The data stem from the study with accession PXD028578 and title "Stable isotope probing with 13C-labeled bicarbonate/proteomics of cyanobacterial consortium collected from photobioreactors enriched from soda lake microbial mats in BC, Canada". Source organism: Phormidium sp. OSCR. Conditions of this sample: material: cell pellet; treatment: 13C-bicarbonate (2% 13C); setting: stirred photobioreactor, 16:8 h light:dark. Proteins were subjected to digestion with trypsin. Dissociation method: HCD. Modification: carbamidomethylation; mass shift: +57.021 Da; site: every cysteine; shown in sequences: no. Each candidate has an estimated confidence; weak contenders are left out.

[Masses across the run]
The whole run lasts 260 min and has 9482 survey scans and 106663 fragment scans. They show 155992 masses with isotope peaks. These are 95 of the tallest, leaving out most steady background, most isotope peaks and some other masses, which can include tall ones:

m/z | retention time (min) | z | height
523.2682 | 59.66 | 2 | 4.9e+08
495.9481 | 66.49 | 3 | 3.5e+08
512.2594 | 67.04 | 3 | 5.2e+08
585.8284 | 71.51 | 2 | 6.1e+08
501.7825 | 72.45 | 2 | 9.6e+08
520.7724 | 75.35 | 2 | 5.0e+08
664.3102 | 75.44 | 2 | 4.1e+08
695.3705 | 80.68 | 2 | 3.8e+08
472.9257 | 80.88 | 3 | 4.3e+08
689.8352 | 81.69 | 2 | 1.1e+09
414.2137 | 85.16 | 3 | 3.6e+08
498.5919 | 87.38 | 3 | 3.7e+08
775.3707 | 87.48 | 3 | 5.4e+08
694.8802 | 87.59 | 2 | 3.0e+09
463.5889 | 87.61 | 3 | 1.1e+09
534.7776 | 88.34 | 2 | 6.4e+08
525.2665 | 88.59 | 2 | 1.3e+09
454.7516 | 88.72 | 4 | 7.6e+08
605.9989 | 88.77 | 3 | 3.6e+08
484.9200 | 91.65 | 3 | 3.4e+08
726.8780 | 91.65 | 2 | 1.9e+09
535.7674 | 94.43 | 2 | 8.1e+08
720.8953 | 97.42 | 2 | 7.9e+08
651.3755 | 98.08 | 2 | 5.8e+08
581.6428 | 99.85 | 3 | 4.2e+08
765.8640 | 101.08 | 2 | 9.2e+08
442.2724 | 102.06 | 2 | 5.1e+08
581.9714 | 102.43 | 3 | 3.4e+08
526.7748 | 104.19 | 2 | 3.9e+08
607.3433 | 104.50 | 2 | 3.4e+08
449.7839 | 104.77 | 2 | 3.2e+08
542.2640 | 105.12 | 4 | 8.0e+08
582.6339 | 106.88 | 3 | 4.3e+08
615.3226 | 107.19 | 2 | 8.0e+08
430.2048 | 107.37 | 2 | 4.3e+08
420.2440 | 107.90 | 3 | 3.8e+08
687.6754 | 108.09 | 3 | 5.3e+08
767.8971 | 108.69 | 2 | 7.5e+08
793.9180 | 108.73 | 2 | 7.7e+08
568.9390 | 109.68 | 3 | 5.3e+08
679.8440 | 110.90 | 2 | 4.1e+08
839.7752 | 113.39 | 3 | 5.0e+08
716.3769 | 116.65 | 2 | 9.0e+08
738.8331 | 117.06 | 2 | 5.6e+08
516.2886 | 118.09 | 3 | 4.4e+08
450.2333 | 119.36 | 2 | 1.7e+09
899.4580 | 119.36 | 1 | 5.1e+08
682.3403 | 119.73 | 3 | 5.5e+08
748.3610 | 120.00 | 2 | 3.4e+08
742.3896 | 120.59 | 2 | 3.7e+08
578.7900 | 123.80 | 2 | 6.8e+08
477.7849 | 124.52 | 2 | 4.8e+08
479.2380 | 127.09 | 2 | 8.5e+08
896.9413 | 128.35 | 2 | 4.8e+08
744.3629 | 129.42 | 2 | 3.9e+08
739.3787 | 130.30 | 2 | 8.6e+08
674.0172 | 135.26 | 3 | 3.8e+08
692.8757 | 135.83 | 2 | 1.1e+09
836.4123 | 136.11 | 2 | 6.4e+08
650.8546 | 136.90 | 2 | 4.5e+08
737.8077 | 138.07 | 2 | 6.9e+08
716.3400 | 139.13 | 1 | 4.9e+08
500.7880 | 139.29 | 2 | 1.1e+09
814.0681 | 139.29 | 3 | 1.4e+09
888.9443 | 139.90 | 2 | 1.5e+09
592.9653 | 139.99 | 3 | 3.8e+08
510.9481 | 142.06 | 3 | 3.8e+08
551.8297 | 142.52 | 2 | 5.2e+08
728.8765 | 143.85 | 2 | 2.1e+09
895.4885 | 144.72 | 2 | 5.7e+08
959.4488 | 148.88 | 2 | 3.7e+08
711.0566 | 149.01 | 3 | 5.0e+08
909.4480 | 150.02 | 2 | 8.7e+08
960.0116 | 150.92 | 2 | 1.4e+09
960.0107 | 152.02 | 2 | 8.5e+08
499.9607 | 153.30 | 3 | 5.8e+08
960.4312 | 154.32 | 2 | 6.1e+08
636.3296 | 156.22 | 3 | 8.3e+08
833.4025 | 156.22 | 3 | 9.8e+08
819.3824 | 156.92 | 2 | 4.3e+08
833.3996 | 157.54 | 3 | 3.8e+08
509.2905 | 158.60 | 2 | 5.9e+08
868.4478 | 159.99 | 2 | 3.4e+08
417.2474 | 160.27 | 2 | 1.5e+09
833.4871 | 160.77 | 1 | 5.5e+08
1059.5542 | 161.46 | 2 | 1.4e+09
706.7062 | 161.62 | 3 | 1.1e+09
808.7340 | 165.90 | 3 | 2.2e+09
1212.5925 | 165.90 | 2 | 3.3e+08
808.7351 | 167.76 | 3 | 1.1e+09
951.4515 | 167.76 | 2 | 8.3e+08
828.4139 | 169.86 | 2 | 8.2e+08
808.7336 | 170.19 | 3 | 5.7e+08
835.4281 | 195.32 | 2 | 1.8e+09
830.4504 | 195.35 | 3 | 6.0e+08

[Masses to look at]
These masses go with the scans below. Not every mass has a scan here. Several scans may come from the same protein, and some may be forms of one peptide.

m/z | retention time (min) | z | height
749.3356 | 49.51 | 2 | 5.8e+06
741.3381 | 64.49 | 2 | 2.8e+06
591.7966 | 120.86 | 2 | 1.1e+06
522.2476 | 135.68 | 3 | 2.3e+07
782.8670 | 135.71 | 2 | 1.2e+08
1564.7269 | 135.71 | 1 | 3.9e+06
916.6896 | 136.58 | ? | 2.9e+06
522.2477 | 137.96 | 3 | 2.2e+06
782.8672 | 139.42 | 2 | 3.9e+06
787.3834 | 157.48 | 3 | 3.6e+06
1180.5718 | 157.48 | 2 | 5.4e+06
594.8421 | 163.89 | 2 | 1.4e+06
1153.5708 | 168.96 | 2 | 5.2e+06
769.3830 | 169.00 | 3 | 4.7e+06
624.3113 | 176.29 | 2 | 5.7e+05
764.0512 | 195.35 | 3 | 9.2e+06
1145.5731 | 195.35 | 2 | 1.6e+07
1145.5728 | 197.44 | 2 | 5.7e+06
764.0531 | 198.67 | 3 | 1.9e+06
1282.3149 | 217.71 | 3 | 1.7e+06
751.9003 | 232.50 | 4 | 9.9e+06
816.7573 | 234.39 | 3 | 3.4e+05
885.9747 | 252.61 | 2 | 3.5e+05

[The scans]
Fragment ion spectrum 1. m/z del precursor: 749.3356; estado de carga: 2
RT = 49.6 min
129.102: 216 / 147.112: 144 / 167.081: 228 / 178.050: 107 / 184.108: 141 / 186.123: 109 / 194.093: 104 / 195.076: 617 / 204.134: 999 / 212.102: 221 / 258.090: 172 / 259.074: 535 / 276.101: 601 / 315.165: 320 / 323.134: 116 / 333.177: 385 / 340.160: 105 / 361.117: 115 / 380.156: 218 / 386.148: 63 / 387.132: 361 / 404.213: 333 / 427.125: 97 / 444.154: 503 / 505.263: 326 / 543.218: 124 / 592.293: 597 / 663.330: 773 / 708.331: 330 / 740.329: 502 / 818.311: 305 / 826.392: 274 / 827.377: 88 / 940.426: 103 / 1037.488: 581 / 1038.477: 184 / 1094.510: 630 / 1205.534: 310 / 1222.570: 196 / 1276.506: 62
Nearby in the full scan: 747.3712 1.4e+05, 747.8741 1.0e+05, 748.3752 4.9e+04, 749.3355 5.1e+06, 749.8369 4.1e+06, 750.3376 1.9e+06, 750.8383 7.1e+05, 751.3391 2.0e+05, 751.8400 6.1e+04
Peptide call: QM(ox)QGPNYASTAEGK
Assignment confidence: firm, 99%
Other possibilities: none found
Assignments:
y1-H2O: 129.102
y1: 147.112
y2-H2O: 186.123
y2: 204.134
b2-CH4SO: 212.102
b2-H2O: 258.090
b2-NH3: 259.074
b2: 276.101
y3-H2O: 315.165
y3: 333.177
b3-CH4SO: 340.160
b3-H2O: 386.148
b3-NH3: 387.132
y4: 404.213
b4-NH3: 444.154
y5: 505.263
y6: 592.293
y7: 663.330
p-H2O^2+: 740.329
b7-NH3: 818.311
y8: 826.392
y10: 1037.488
y11: 1094.510
y12-NH3: 1205.534
y12: 1222.570

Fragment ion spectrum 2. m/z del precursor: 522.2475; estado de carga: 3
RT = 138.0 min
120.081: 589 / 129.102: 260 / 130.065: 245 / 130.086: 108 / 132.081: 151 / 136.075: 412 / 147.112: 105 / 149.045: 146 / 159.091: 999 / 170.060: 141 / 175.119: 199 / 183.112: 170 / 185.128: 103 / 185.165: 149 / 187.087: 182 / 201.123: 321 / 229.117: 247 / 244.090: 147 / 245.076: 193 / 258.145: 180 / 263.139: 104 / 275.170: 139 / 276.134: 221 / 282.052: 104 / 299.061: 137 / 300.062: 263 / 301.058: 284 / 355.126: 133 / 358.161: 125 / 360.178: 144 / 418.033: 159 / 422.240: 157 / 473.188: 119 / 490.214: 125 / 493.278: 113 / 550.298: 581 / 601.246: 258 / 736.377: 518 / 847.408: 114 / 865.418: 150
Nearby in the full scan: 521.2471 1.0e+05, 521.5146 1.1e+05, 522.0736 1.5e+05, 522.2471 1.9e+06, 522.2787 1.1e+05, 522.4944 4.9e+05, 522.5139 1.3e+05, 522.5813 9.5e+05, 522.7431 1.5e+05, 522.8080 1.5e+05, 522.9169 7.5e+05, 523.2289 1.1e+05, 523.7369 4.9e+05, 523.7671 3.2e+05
Peptide call: LDEDQVEWGAFQK
Assignment confidence: firm, 99%
Other possibilities: none found
Assignments:
immonium F: 120.081
y1-H2O: 129.102
y1-NH3: 130.086
y1: 147.112
immonium W: 159.091
a2: 201.123
b2: 229.117
int DE: 245.076
y2-NH3: 258.145
y2: 275.170
int FQ: 276.134
b3: 358.161
y6-NH3^2+: 360.178
y3: 422.240
b4: 473.188
y4: 493.278
y5: 550.298
b5: 601.246
y6: 736.377
y7-H2O: 847.408
y7: 865.418

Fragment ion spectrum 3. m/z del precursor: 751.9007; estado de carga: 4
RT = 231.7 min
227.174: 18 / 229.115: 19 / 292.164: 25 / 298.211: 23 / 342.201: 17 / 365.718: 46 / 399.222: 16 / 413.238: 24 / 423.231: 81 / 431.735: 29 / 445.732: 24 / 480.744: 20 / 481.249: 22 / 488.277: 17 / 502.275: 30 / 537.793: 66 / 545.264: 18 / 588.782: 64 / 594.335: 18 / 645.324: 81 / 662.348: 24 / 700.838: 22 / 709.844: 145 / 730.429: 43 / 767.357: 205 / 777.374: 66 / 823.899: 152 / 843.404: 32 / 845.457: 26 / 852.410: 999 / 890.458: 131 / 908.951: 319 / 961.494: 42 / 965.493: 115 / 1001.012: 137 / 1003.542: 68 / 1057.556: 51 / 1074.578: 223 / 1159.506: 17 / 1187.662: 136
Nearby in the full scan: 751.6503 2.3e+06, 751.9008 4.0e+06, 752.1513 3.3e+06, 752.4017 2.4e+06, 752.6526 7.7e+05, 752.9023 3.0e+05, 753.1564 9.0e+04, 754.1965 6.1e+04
Peptide call: YKELQDIIAILGLDELSEDDRQTVAR with an M+1 precursor
Assignment confidence: good, 90%
Other possibilities: none found
Assignments:
int II: 227.174
int DI: 229.115
b2: 292.164
int IIA: 298.211
int DII: 342.201
y6^2+: 365.718
int LGLD: 399.222
int DIIA: 413.238
y7^2+: 423.231
b7^2+: 445.732
y8^2+: 480.744
y8^2+ isotope: 481.249
b8^2+: 502.275
b9^2+: 537.793
y9^2+: 545.264
y10^2+: 588.782
b10^2+: 594.335
y11^2+: 645.324
b5: 662.348
y12-H2O^2+: 700.838
y12^2+: 709.844
y6: 730.429
y13^2+: 767.357
b6: 777.374
y14^2+: 823.899
y15-H2O^2+: 843.404
y7: 845.457
y15^2+: 852.410
b7: 890.458
y16^2+: 908.951
y17^2+: 965.493
y18^2+: 1001.012
b8: 1003.542
y19^2+: 1057.556
b9: 1074.578
b10: 1187.662

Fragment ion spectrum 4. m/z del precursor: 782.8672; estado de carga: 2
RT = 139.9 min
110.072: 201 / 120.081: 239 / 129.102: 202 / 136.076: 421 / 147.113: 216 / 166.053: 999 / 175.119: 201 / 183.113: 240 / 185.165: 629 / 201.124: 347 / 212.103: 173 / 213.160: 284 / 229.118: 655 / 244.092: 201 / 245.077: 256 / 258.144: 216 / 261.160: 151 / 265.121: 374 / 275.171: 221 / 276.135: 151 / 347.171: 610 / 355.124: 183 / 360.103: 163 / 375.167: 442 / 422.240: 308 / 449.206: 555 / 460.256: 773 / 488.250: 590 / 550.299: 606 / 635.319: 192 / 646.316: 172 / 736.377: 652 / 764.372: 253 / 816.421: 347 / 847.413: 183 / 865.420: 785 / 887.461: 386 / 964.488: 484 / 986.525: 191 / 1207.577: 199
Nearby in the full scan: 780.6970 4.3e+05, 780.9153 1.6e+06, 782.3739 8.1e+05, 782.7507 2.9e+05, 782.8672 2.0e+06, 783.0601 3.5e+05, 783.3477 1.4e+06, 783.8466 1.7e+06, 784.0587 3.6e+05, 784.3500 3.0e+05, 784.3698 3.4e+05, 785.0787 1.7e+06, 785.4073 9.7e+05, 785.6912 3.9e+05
Same neutral mass as scan 2, at another charge, but 2 min later. Recurring here: scan 2's b2, y1, y2, y3, y5, y6 and y7.
Peptide call: LDEDQVEWGAFQK
Assignment confidence: firm, 99%
Other possibilities: none found
Assignments:
immonium F: 120.081
y1-H2O: 129.102
y1: 147.113
a2: 201.124
b2: 229.118
y2-NH3: 258.144
y2: 275.171
int GAF: 276.135
int AFQ: 347.171
int DED: 360.103
y3: 422.240
y5: 550.299
y6: 736.377
y7-H2O: 847.413
y7: 865.420
y8: 964.488
y10: 1207.577

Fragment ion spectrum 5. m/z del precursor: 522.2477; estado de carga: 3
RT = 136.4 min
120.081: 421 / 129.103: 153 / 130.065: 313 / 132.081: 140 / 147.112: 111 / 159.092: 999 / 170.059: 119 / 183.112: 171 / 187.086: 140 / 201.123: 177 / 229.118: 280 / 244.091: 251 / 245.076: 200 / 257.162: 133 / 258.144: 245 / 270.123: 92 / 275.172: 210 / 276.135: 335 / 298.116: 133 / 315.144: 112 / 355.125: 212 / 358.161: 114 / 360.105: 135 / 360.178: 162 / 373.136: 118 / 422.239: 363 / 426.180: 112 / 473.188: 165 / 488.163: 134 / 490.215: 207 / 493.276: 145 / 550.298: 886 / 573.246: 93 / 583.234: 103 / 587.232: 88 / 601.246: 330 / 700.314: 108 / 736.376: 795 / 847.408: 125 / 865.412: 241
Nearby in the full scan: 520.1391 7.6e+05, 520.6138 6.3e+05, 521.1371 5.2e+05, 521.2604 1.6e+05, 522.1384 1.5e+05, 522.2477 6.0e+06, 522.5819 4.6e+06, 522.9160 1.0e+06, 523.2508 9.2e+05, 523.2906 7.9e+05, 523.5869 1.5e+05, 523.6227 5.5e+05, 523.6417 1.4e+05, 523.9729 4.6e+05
The same precursor as scan 2, but 2 min earlier. Recurring here: that scan's b5, y1, y2, y3, y4, y5, y6 and y7.
Peptide call: LDEDQVEWGAFQK
Assignment confidence: firm, 99%
Other possibilities: none found
Assignments:
immonium F: 120.081
y1-H2O: 129.103
y1: 147.112
immonium W: 159.092
a2: 201.123
b2: 229.118
int DQ: 244.091
int DE: 245.076
y2-H2O: 257.162
y2-NH3: 258.144
y2: 275.172
int FQ: 276.135
int WGA: 315.144
int EDQ-H2O: 355.125
b3: 358.161
int DED: 360.105
y6-NH3^2+: 360.178
int EDQ: 373.136
y3: 422.239
b4: 473.188
int DEDQ: 488.163
y4: 493.276
y5: 550.298
b5-H2O: 583.234
b5: 601.246
b6: 700.314
y6: 736.376
y7-H2O: 847.408
y7: 865.412

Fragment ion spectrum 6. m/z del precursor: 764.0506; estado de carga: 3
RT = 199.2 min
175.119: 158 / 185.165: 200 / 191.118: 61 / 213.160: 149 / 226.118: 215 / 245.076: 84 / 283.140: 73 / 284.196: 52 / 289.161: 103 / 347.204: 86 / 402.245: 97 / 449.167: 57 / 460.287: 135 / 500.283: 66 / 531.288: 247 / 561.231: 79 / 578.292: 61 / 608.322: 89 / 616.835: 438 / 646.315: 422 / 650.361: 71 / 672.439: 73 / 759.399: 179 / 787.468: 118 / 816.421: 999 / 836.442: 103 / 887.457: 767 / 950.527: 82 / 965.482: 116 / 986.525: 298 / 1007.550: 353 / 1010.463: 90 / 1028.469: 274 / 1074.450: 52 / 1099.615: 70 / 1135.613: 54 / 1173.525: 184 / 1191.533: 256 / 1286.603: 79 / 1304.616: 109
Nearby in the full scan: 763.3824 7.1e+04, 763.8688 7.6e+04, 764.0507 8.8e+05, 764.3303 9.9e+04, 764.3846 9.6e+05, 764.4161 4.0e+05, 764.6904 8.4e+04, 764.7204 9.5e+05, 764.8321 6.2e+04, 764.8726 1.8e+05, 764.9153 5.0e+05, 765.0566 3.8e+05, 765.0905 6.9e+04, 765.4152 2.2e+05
Peptide call: LVAGGTGPMDEYLVAGIDEINR
Assignment confidence: firm, 99%
Other possibilities: none found
Assignments:
y1: 175.119
a2: 185.165
b2: 213.160
int DE: 245.076
b3: 284.196
y2: 289.161
y3: 402.245
y4: 531.288
y5: 646.315
y6: 759.399
y7: 816.421
y8: 887.457
y9: 986.525
b11-H2O: 1010.463
b11: 1028.469
y10: 1099.615
b12-H2O: 1173.525
b12: 1191.533
b13-H2O: 1286.603
b13: 1304.616

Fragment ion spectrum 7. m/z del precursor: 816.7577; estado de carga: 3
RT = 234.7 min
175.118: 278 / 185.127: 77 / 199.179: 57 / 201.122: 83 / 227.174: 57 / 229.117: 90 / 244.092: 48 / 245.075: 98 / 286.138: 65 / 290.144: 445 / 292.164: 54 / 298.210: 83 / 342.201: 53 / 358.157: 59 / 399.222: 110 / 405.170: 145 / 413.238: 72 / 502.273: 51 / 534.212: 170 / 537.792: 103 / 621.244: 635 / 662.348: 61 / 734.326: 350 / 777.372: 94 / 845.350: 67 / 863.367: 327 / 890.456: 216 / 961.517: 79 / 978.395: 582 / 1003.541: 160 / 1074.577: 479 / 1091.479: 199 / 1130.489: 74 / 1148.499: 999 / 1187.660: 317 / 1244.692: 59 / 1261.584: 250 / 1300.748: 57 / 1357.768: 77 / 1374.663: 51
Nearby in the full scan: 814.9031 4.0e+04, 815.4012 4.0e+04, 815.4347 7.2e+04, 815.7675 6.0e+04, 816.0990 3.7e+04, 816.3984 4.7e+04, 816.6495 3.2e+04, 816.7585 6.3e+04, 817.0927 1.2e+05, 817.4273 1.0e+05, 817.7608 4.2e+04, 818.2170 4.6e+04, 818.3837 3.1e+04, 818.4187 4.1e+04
Peptide call: YKELQDIIAILGLDELSEDDR
Assignment confidence: firm, 99%
Other possibilities: none found
Assignments:
y1: 175.118
int IA: 185.127
int II-CO: 199.179
int LS: 201.122
int II: 227.174
int DI: 229.117
int QD: 244.092
int DE: 245.075
int GLD: 286.138
y2: 290.144
b2: 292.164
int IIA: 298.210
int DII: 342.201
int LDE: 358.157
int LGLD: 399.222
y3: 405.170
int DIIA: 413.238
b8^2+: 502.273
y4: 534.212
b9^2+: 537.792
y5: 621.244
b5: 662.348
y6: 734.326
b6: 777.372
y7: 863.367
b7: 890.456
y8: 978.395
b8: 1003.541
b9: 1074.577
y9: 1091.479
y10-H2O: 1130.489
y10: 1148.499
b10: 1187.660
y11: 1261.584
b11: 1300.748
b12: 1357.768
y12: 1374.663

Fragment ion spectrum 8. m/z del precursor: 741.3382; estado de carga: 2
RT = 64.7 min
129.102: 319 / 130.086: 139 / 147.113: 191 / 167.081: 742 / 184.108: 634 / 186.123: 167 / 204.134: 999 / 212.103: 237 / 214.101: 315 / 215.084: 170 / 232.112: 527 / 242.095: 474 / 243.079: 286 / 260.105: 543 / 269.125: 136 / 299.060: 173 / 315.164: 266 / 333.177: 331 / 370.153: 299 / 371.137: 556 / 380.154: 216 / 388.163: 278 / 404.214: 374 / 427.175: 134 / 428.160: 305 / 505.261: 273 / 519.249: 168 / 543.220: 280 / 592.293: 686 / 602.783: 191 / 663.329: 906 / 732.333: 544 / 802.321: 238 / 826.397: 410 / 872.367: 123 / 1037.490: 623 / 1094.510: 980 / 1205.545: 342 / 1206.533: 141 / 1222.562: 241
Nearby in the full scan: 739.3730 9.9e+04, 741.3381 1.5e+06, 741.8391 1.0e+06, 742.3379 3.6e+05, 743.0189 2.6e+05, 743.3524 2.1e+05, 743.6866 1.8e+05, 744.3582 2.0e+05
Against scan 1, this peptide measures about 15.99 Da lighter. The peaks in common include scan 1's y4, y5, y6, y7, y8, y10, y11 and y12. Moved by the same mass: that scan's b2 to 260.105.
Peptide call: QMQGPNYASTAEGK
Assignment confidence: firm, 99%
Other possibilities: none found
Assignments:
y1-H2O: 129.102
y1-NH3: 130.086
y1: 147.113
int PN-CO: 184.108
y2-H2O: 186.123
y2: 204.134
int PN: 212.103
a2: 232.112
b2-H2O: 242.095
b2-NH3: 243.079
b2: 260.105
int GPN: 269.125
y3-H2O: 315.164
y3: 333.177
b3-H2O: 370.153
b3-NH3: 371.137
b3: 388.163
y4: 404.214
b4-H2O: 427.175
b4-NH3: 428.160
y5: 505.261
y10^2+: 519.249
y6: 592.293
y12-H2O^2+: 602.783
y7: 663.329
p-H2O^2+: 732.333
b7-NH3: 802.321
y8: 826.397
b8-H2O: 872.367
y10: 1037.490
y11: 1094.510
y12-NH3: 1205.545
y12: 1222.562

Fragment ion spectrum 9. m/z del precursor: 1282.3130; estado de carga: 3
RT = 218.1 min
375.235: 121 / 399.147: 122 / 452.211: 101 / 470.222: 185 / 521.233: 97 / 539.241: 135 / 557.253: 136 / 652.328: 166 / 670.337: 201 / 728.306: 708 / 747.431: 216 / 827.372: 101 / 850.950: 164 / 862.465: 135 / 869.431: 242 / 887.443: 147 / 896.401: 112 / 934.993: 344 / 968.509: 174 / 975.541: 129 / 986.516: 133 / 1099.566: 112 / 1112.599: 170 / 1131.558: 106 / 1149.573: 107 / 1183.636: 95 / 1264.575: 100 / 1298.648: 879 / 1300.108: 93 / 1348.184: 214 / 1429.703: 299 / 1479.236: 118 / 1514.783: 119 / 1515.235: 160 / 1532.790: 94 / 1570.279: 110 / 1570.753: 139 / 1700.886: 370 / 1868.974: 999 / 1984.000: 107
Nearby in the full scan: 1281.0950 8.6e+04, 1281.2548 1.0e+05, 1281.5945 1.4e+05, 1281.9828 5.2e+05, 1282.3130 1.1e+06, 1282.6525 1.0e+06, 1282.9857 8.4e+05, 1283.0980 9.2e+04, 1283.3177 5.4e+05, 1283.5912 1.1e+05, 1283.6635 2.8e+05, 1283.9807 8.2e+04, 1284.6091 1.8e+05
Peptide call: EGSITSIQAVYVPADDLTDPAPATTFAHLDATTVLSR with an M+1 precursor
Assignment confidence: good, 90%
Other possibilities: none found
Assignments:
y3: 375.235
int PADD: 399.147
b5-H2O: 470.222
b6-H2O: 557.253
b7-H2O: 670.337
y7: 747.431
y16^2+: 850.950
y8: 862.465
b9-H2O: 869.431
b9: 887.443
y18^2+: 934.993
b10-H2O: 968.509
y9: 975.541
b10: 986.516
y21^2+: 1099.566
y10: 1112.599
b11-H2O: 1131.558
b11: 1149.573
y11: 1183.636
y25^2+: 1298.648
y26^2+: 1348.184
y27^2+: 1429.703
y28^2+: 1479.236
y14: 1532.790
y30-NH3^2+: 1570.279
y16: 1700.886
y18: 1868.974
y19: 1984.000

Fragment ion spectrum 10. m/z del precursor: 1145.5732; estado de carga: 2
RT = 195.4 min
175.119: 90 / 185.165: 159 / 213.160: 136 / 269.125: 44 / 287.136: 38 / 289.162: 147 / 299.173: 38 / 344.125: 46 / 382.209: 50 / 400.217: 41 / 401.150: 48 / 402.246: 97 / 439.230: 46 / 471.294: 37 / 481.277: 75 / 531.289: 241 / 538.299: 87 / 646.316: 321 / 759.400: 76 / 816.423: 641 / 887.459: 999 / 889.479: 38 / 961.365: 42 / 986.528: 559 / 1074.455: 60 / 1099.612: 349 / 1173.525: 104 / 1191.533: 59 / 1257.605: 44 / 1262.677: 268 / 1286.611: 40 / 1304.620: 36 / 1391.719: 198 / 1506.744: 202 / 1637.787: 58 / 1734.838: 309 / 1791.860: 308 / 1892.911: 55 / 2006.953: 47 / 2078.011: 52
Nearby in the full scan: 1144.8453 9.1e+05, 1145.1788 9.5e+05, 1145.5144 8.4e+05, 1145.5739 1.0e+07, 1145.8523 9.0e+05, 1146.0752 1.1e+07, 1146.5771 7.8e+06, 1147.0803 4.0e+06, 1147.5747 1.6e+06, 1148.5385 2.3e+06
The same neutral mass as scan 6, in a different charge state, but 4 min earlier. Recurring here: that scan's y3, y4, y5, y6, y7, y8, y9 and y10.
Peptide call: LVAGGTGPMDEYLVAGIDEINR
Assignment confidence: firm, 99%
Other possibilities: none found
Assignments:
y1: 175.119
a2: 185.165
b2: 213.160
int AGGT: 287.136
y2: 289.162
int GPMD: 401.150
y3: 402.246
b6-H2O: 481.277
y4: 531.289
b7-H2O: 538.299
y5: 646.316
y6: 759.400
y7: 816.423
y8: 887.459
y9: 986.528
y10: 1099.612
b12-H2O: 1173.525
b12: 1191.533
y11: 1262.677
b13-H2O: 1286.611
b13: 1304.620
y12: 1391.719
y13: 1506.744
y14: 1637.787
y15: 1734.838
y16: 1791.860
y17: 1892.911
y19: 2006.953

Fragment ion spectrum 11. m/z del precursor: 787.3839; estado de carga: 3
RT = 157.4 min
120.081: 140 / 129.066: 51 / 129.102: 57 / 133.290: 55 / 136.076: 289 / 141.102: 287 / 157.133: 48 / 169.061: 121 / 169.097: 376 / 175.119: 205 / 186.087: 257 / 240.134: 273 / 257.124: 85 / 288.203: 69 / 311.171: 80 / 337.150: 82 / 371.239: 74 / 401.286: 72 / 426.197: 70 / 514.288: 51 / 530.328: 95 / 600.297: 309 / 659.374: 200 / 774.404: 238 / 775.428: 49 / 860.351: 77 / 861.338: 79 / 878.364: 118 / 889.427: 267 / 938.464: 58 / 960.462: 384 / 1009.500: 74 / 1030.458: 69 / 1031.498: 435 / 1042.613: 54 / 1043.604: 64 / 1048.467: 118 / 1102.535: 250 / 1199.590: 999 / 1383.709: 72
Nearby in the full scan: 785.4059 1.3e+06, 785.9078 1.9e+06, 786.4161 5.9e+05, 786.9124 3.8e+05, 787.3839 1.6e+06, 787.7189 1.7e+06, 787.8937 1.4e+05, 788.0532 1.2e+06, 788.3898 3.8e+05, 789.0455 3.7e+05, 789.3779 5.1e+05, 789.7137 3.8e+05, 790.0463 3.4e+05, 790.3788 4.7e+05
Peptide call: GQATGYDNAVALPAAADDEEIIR
Assignment confidence: firm, 99%
Other possibilities: none found
Assignments:
immonium Y: 136.076
int PA-CO: 141.102
b2-NH3: 169.061
int PA: 169.097
y1: 175.119
b2: 186.087
int PAA: 240.134
b3: 257.124
y2: 288.203
int PAAA: 311.171
y3: 401.286
int PAAAD: 426.197
y4: 530.328
y11^2+: 600.297
y5: 659.374
y6: 774.404
b9-H2O: 860.351
b9-NH3: 861.338
b9: 878.364
y7: 889.427
y8: 960.462
b11-H2O: 1030.458
y9: 1031.498
b11: 1048.467
y10: 1102.535
y11: 1199.590
y13: 1383.709

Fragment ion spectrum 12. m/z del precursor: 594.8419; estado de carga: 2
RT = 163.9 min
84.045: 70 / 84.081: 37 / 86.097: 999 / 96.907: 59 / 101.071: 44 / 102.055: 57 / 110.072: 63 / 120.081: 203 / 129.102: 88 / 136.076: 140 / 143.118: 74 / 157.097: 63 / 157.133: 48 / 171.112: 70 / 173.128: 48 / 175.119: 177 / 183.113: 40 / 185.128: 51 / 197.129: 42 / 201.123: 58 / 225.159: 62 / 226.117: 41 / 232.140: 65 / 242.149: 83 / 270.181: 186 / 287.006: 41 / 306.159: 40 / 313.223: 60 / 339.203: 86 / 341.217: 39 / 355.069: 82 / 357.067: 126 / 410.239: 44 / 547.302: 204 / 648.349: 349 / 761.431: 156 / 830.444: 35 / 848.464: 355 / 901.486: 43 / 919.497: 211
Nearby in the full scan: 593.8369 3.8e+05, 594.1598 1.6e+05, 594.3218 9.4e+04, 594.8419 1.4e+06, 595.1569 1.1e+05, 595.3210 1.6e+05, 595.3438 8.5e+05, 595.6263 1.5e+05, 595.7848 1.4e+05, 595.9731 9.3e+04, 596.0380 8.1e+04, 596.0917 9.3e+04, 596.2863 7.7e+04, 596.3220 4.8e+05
Peptide call: VGLASLTGALMR
Assignment confidence: firm, 99%
Other possibilities: none found
Assignments:
immonium L/I: 86.097
a2: 129.102
int GL-CO: 143.118
b2: 157.097
int LA-CO: 157.133
int GL: 171.112
int SL-CO: 173.128
y1: 175.119
int SL-H2O: 183.113
int LA: 185.128
int SL: 201.123
int GLA: 242.149
b3: 270.181
y2: 306.159
a4: 313.223
b4: 341.217
b5-H2O: 410.239
y5: 547.302
y6: 648.349
y7: 761.431
y8: 848.464
y9-H2O: 901.486
y9: 919.497

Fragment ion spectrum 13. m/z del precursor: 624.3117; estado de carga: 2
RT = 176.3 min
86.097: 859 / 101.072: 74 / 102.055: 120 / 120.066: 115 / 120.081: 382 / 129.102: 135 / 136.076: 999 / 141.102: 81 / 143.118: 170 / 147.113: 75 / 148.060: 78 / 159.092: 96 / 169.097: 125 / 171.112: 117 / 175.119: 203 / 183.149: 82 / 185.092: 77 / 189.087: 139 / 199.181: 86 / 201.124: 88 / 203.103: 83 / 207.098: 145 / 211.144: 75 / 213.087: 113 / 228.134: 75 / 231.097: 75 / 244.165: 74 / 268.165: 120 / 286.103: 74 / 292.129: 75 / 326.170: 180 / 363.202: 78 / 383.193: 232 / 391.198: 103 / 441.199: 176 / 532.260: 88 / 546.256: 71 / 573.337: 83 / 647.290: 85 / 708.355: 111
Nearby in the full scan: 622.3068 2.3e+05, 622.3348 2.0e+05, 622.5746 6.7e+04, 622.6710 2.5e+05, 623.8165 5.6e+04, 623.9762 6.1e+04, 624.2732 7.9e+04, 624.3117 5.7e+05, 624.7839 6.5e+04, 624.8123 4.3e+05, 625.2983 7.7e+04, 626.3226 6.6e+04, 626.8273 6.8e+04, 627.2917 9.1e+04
Peptide call: GIYPAVDPLDST
Assignment confidence: fair, 80%
Other possibilities: other (speculative, 20%)
Assignments:
immonium L/I: 86.097
y1-H2O: 102.055
y1: 120.066
immonium Y: 136.076
int PA-CO: 141.102
a2: 143.118
int PA: 169.097
b2: 171.112
int PL-CO: 183.149
int DP-CO: 185.092
y2-H2O: 189.087
y2: 207.098
int PL: 211.144
int DP: 213.087
int PAV: 268.165
int DPL: 326.170
int PAVD: 383.193
int DPLD: 441.199
y5: 532.260
y6: 647.290

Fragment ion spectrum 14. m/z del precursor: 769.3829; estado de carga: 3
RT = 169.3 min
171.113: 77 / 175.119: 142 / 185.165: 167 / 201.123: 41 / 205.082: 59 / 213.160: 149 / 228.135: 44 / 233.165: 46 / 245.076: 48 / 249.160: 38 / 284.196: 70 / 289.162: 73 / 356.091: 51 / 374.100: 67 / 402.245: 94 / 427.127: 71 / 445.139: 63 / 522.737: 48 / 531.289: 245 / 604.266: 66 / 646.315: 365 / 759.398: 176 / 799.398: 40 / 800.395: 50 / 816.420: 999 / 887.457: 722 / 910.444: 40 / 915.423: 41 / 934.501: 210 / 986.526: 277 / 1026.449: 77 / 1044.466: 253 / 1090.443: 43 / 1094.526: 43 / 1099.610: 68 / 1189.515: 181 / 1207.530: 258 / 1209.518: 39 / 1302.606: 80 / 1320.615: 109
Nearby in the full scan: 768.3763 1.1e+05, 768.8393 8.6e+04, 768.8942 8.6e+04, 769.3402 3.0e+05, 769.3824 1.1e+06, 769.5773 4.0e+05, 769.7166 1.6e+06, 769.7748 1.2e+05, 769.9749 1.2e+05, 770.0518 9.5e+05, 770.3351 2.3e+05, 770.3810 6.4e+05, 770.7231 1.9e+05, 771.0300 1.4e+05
Relative to scan 10, this peptide measures about 16.00 Da heavier. The peaks in common include that scan's y3, y4, y5, y6, y7, y8, y9 and y10. Shifted by that mass: that scan's b12 to 1207.530, b13 to 1320.615.
Peptide call: LVAGGTGPM(ox)DEYLVAGIDEINR
Assignment confidence: firm, 99%
Other possibilities: none found
Assignments:
int VA: 171.113
y1: 175.119
a2: 185.165
b2: 213.160
int IN: 228.135
int DE: 245.076
b3: 284.196
y2: 289.162
y3: 402.245
y4: 531.289
y5: 646.315
y6: 759.398
y7-NH3: 799.398
b9: 800.395
y7: 816.420
y8: 887.457
b10: 915.423
y9: 986.526
b11-H2O: 1026.449
b11: 1044.466
y10: 1099.610
b12-H2O: 1189.515
b12: 1207.530
b13-H2O: 1302.606
b13: 1320.615

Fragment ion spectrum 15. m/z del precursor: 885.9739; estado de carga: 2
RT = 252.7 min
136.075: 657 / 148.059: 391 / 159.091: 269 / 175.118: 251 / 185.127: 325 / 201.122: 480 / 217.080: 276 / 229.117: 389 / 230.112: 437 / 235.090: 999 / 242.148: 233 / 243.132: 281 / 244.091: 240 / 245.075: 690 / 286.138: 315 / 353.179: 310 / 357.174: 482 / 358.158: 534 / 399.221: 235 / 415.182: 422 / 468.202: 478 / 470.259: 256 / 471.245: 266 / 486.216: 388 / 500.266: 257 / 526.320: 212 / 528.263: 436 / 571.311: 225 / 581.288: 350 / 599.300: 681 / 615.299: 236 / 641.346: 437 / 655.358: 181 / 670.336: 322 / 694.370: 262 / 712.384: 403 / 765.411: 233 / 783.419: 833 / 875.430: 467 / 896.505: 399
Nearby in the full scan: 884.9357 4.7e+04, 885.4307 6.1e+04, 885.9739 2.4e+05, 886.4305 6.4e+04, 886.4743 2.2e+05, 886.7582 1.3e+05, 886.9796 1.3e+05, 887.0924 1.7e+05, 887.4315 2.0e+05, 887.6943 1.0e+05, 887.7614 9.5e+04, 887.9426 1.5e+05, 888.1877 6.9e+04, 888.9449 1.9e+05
Peptide call: ELQDIIAILGLDELSE
Assignment confidence: firm, 99%
Other possibilities: none found
Assignments:
y1: 148.059
int IA: 185.127
int LS: 201.122
y2-H2O: 217.080
int DI: 229.117
y2: 235.090
int LQ: 242.148
b2: 243.132
int QD: 244.091
int DE: 245.075
int GLD: 286.138
b3-H2O: 353.179
int LQD: 357.174
int LDE: 358.158
int LGLD: 399.221
int GLDE: 415.182
b4-H2O: 468.202
int LQDI: 470.259
int LDEL: 471.245
b4: 486.216
b5-H2O: 581.288
b5: 599.300
b6-H2O: 694.370
b6: 712.384
b7-H2O: 765.411
b7: 783.419
y8: 875.430
b8: 896.505

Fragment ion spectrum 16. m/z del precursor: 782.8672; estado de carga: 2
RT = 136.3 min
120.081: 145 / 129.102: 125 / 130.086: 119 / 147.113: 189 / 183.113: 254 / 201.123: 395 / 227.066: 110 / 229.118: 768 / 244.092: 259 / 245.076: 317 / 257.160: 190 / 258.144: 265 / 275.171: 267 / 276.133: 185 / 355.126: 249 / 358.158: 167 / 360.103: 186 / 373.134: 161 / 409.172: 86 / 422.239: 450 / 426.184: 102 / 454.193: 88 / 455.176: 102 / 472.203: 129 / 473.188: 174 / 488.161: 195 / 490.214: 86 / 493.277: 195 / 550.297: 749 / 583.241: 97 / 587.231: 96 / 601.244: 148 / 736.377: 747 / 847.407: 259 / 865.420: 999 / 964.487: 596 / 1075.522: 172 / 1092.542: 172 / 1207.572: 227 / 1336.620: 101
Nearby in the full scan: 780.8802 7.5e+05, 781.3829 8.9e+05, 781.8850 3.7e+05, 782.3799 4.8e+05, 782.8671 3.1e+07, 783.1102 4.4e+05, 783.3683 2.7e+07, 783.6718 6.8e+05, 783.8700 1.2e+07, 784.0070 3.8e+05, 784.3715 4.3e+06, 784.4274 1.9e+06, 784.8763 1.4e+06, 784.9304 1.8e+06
Same precursor as scan 4, but 4 min earlier. Shared peaks include that scan's y1, y2, y3, y5, y6, y7, y8 and y10.
Peptide call: LDEDQVEWGAFQK
Assignment confidence: firm, 99%
Other possibilities: none found
Assignments:
immonium F: 120.081
y1-H2O: 129.102
y1-NH3: 130.086
y1: 147.113
a2: 201.123
int DE-H2O: 227.066
b2: 229.118
int DQ: 244.092
int DE: 245.076
y2-H2O: 257.160
y2-NH3: 258.144
y2: 275.171
int FQ: 276.133
int EDQ-H2O: 355.126
b3: 358.158
int DED: 360.103
int EDQ: 373.134
y3: 422.239
b4-H2O: 455.176
int EDQV: 472.203
b4: 473.188
int DEDQ: 488.161
y4: 493.277
y5: 550.297
b5-H2O: 583.241
b5: 601.244
y6: 736.377
y7-H2O: 847.407
y7: 865.420
y8: 964.487
y9-NH3: 1075.522
y9: 1092.542
y10: 1207.572
y11: 1336.620

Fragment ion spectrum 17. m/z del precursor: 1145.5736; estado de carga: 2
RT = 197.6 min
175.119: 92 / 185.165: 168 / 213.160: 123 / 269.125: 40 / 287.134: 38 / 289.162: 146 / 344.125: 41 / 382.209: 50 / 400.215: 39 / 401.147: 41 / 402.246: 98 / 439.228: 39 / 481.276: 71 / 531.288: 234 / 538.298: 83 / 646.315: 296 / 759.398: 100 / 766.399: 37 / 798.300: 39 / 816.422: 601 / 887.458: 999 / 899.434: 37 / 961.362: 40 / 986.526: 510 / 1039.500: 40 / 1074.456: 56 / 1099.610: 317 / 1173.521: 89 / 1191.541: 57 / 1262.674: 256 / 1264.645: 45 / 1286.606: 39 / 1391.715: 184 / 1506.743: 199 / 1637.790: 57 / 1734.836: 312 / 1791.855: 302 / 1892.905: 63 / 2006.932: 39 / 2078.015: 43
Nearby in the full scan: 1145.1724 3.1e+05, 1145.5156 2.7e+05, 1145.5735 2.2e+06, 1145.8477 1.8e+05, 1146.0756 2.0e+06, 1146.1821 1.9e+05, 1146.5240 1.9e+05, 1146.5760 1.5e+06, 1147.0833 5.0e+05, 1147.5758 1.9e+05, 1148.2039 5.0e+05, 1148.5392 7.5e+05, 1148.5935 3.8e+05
Same precursor as scan 10, but 2 min later. Recurring here: scan 10's y11, y12, y13, y14, y15, y16, y17 and y19.
Peptide call: LVAGGTGPMDEYLVAGIDEINR
Assignment confidence: firm, 99%
Other possibilities: none found
Assignments:
y1: 175.119
a2: 185.165
b2: 213.160
int AGGT: 287.134
y2: 289.162
int PMD: 344.125
int GPMD: 401.147
y3: 402.246
b6-H2O: 481.276
y4: 531.288
b7-H2O: 538.298
y5: 646.315
y6: 759.398
y7: 816.422
y8: 887.458
b10: 899.434
y9: 986.526
y20^2+: 1039.500
y10: 1099.610
b12-H2O: 1173.521
b12: 1191.541
y11: 1262.674
b13-H2O: 1286.606
y12: 1391.715
y13: 1506.743
y14: 1637.790
y15: 1734.836
y16: 1791.855
y17: 1892.905
y19: 2006.932

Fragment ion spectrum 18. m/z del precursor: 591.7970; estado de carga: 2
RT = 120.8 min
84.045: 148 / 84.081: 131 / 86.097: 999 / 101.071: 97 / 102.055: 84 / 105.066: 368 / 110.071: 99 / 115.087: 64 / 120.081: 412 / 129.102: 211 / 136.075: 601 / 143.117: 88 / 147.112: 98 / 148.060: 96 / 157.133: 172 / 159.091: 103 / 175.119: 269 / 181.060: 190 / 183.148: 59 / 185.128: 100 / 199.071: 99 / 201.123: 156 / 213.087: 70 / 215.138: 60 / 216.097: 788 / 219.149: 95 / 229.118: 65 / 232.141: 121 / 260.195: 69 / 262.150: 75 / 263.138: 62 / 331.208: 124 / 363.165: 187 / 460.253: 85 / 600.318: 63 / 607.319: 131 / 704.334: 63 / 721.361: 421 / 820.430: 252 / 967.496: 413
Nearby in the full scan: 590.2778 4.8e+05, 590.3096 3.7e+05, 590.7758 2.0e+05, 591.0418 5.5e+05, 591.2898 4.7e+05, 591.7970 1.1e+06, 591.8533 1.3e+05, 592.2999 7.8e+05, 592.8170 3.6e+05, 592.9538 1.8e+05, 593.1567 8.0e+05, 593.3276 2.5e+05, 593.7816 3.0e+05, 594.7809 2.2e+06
Peptide call: SQFVNFEVGR
Assignment confidence: firm, 99%
Other possibilities: none found
Assignments:
immonium E-H2O: 84.045
immonium Q: 101.071
immonium E: 102.055
immonium F: 120.081
y1: 175.119
b2-NH3: 199.071
int EV-CO: 201.123
b2: 216.097
int EV: 229.118
y2: 232.141
y3: 331.208
b3: 363.165
y4: 460.253
y5: 607.319
y6-NH3: 704.334
y6: 721.361
y7: 820.430
y8: 967.496

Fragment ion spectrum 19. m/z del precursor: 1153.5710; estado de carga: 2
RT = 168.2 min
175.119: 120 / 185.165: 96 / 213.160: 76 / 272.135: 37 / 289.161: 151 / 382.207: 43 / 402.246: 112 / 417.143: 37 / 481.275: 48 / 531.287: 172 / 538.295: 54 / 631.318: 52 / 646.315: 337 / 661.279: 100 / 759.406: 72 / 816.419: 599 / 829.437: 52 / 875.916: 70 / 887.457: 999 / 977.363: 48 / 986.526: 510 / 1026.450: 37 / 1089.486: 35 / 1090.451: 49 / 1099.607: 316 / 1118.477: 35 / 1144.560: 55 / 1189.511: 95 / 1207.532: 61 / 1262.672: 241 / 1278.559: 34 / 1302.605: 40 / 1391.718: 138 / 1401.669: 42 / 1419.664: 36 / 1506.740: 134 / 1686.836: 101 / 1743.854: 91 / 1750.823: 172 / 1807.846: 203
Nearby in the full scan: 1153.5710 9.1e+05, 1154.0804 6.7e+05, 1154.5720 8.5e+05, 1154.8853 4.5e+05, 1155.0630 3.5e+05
The same neutral mass as scan 14, in a different charge state. Recurring here: scan 14's y3, y4, y5, y6, y7, y8, y9 and y10.
Peptide call: LVAGGTGPM(ox)DEYLVAGIDEINR
Assignment confidence: firm, 99%
Other possibilities: none found
Assignments:
y1: 175.119
a2: 185.165
b2: 213.160
y2-NH3: 272.135
y2: 289.161
y3: 402.246
int GPM(ox)D: 417.143
b6-H2O: 481.275
y4: 531.287
b7-H2O: 538.295
y5: 646.315
y6: 759.406
y7: 816.419
y15^2+: 875.916
y8: 887.457
y9: 986.526
b11-H2O: 1026.450
y10: 1099.607
p-H2O^2+: 1144.560
b12-H2O: 1189.511
b12: 1207.532
y11: 1262.672
b13-H2O: 1302.605
y12: 1391.718
b14-H2O: 1401.669
y13: 1506.740
y15-CH4SO: 1686.836
y16-CH4SO: 1743.854
y15: 1750.823
y16: 1807.846

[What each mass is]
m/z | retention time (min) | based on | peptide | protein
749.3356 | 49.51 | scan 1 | QM(ox)QGPNYASTAEGK | -
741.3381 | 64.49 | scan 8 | QMQGPNYASTAEGK | -
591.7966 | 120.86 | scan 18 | SQFVNFEVGR | -
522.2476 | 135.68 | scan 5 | LDEDQVEWGAFQK | -
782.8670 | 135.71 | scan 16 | LDEDQVEWGAFQK | -
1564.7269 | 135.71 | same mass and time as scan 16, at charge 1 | LDEDQVEWGAFQK | -
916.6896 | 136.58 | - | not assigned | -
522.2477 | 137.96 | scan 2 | LDEDQVEWGAFQK | -
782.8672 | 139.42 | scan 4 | LDEDQVEWGAFQK | -
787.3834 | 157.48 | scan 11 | GQATGYDNAVALPAAADDEEIIR | -
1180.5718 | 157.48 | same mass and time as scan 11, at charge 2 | GQATGYDNAVALPAAADDEEIIR | -
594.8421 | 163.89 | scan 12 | VGLASLTGALMR | -
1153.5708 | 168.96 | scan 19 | LVAGGTGPM(ox)DEYLVAGIDEINR | -
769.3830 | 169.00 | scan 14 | LVAGGTGPM(ox)DEYLVAGIDEINR | -
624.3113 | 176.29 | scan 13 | GIYPAVDPLDST (uncertain) | atpD, if the peptide is right
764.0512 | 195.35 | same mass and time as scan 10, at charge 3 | LVAGGTGPMDEYLVAGIDEINR | -
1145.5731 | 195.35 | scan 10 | LVAGGTGPMDEYLVAGIDEINR | -
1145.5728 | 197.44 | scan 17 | LVAGGTGPMDEYLVAGIDEINR | -
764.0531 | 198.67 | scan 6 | LVAGGTGPMDEYLVAGIDEINR | -
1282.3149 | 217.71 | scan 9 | EGSITSIQAVYVPADDLTDPAPATTFAHLDATTVLSR with an M+1 precursor | a variant or close relative of atpD
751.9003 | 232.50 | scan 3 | YKELQDIIAILGLDELSEDDRQTVAR with an M+1 precursor | -
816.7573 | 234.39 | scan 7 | YKELQDIIAILGLDELSEDDR | atpD
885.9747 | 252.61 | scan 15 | ELQDIIAILGLDELSE | atpD

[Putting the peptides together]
- Scans 7, 9 and 15: 3 peptides of ATP synthase subunit beta (atpD, K9VF26, Phormidium nigroviride) or of its close relatives. Scan 13 may belong here too.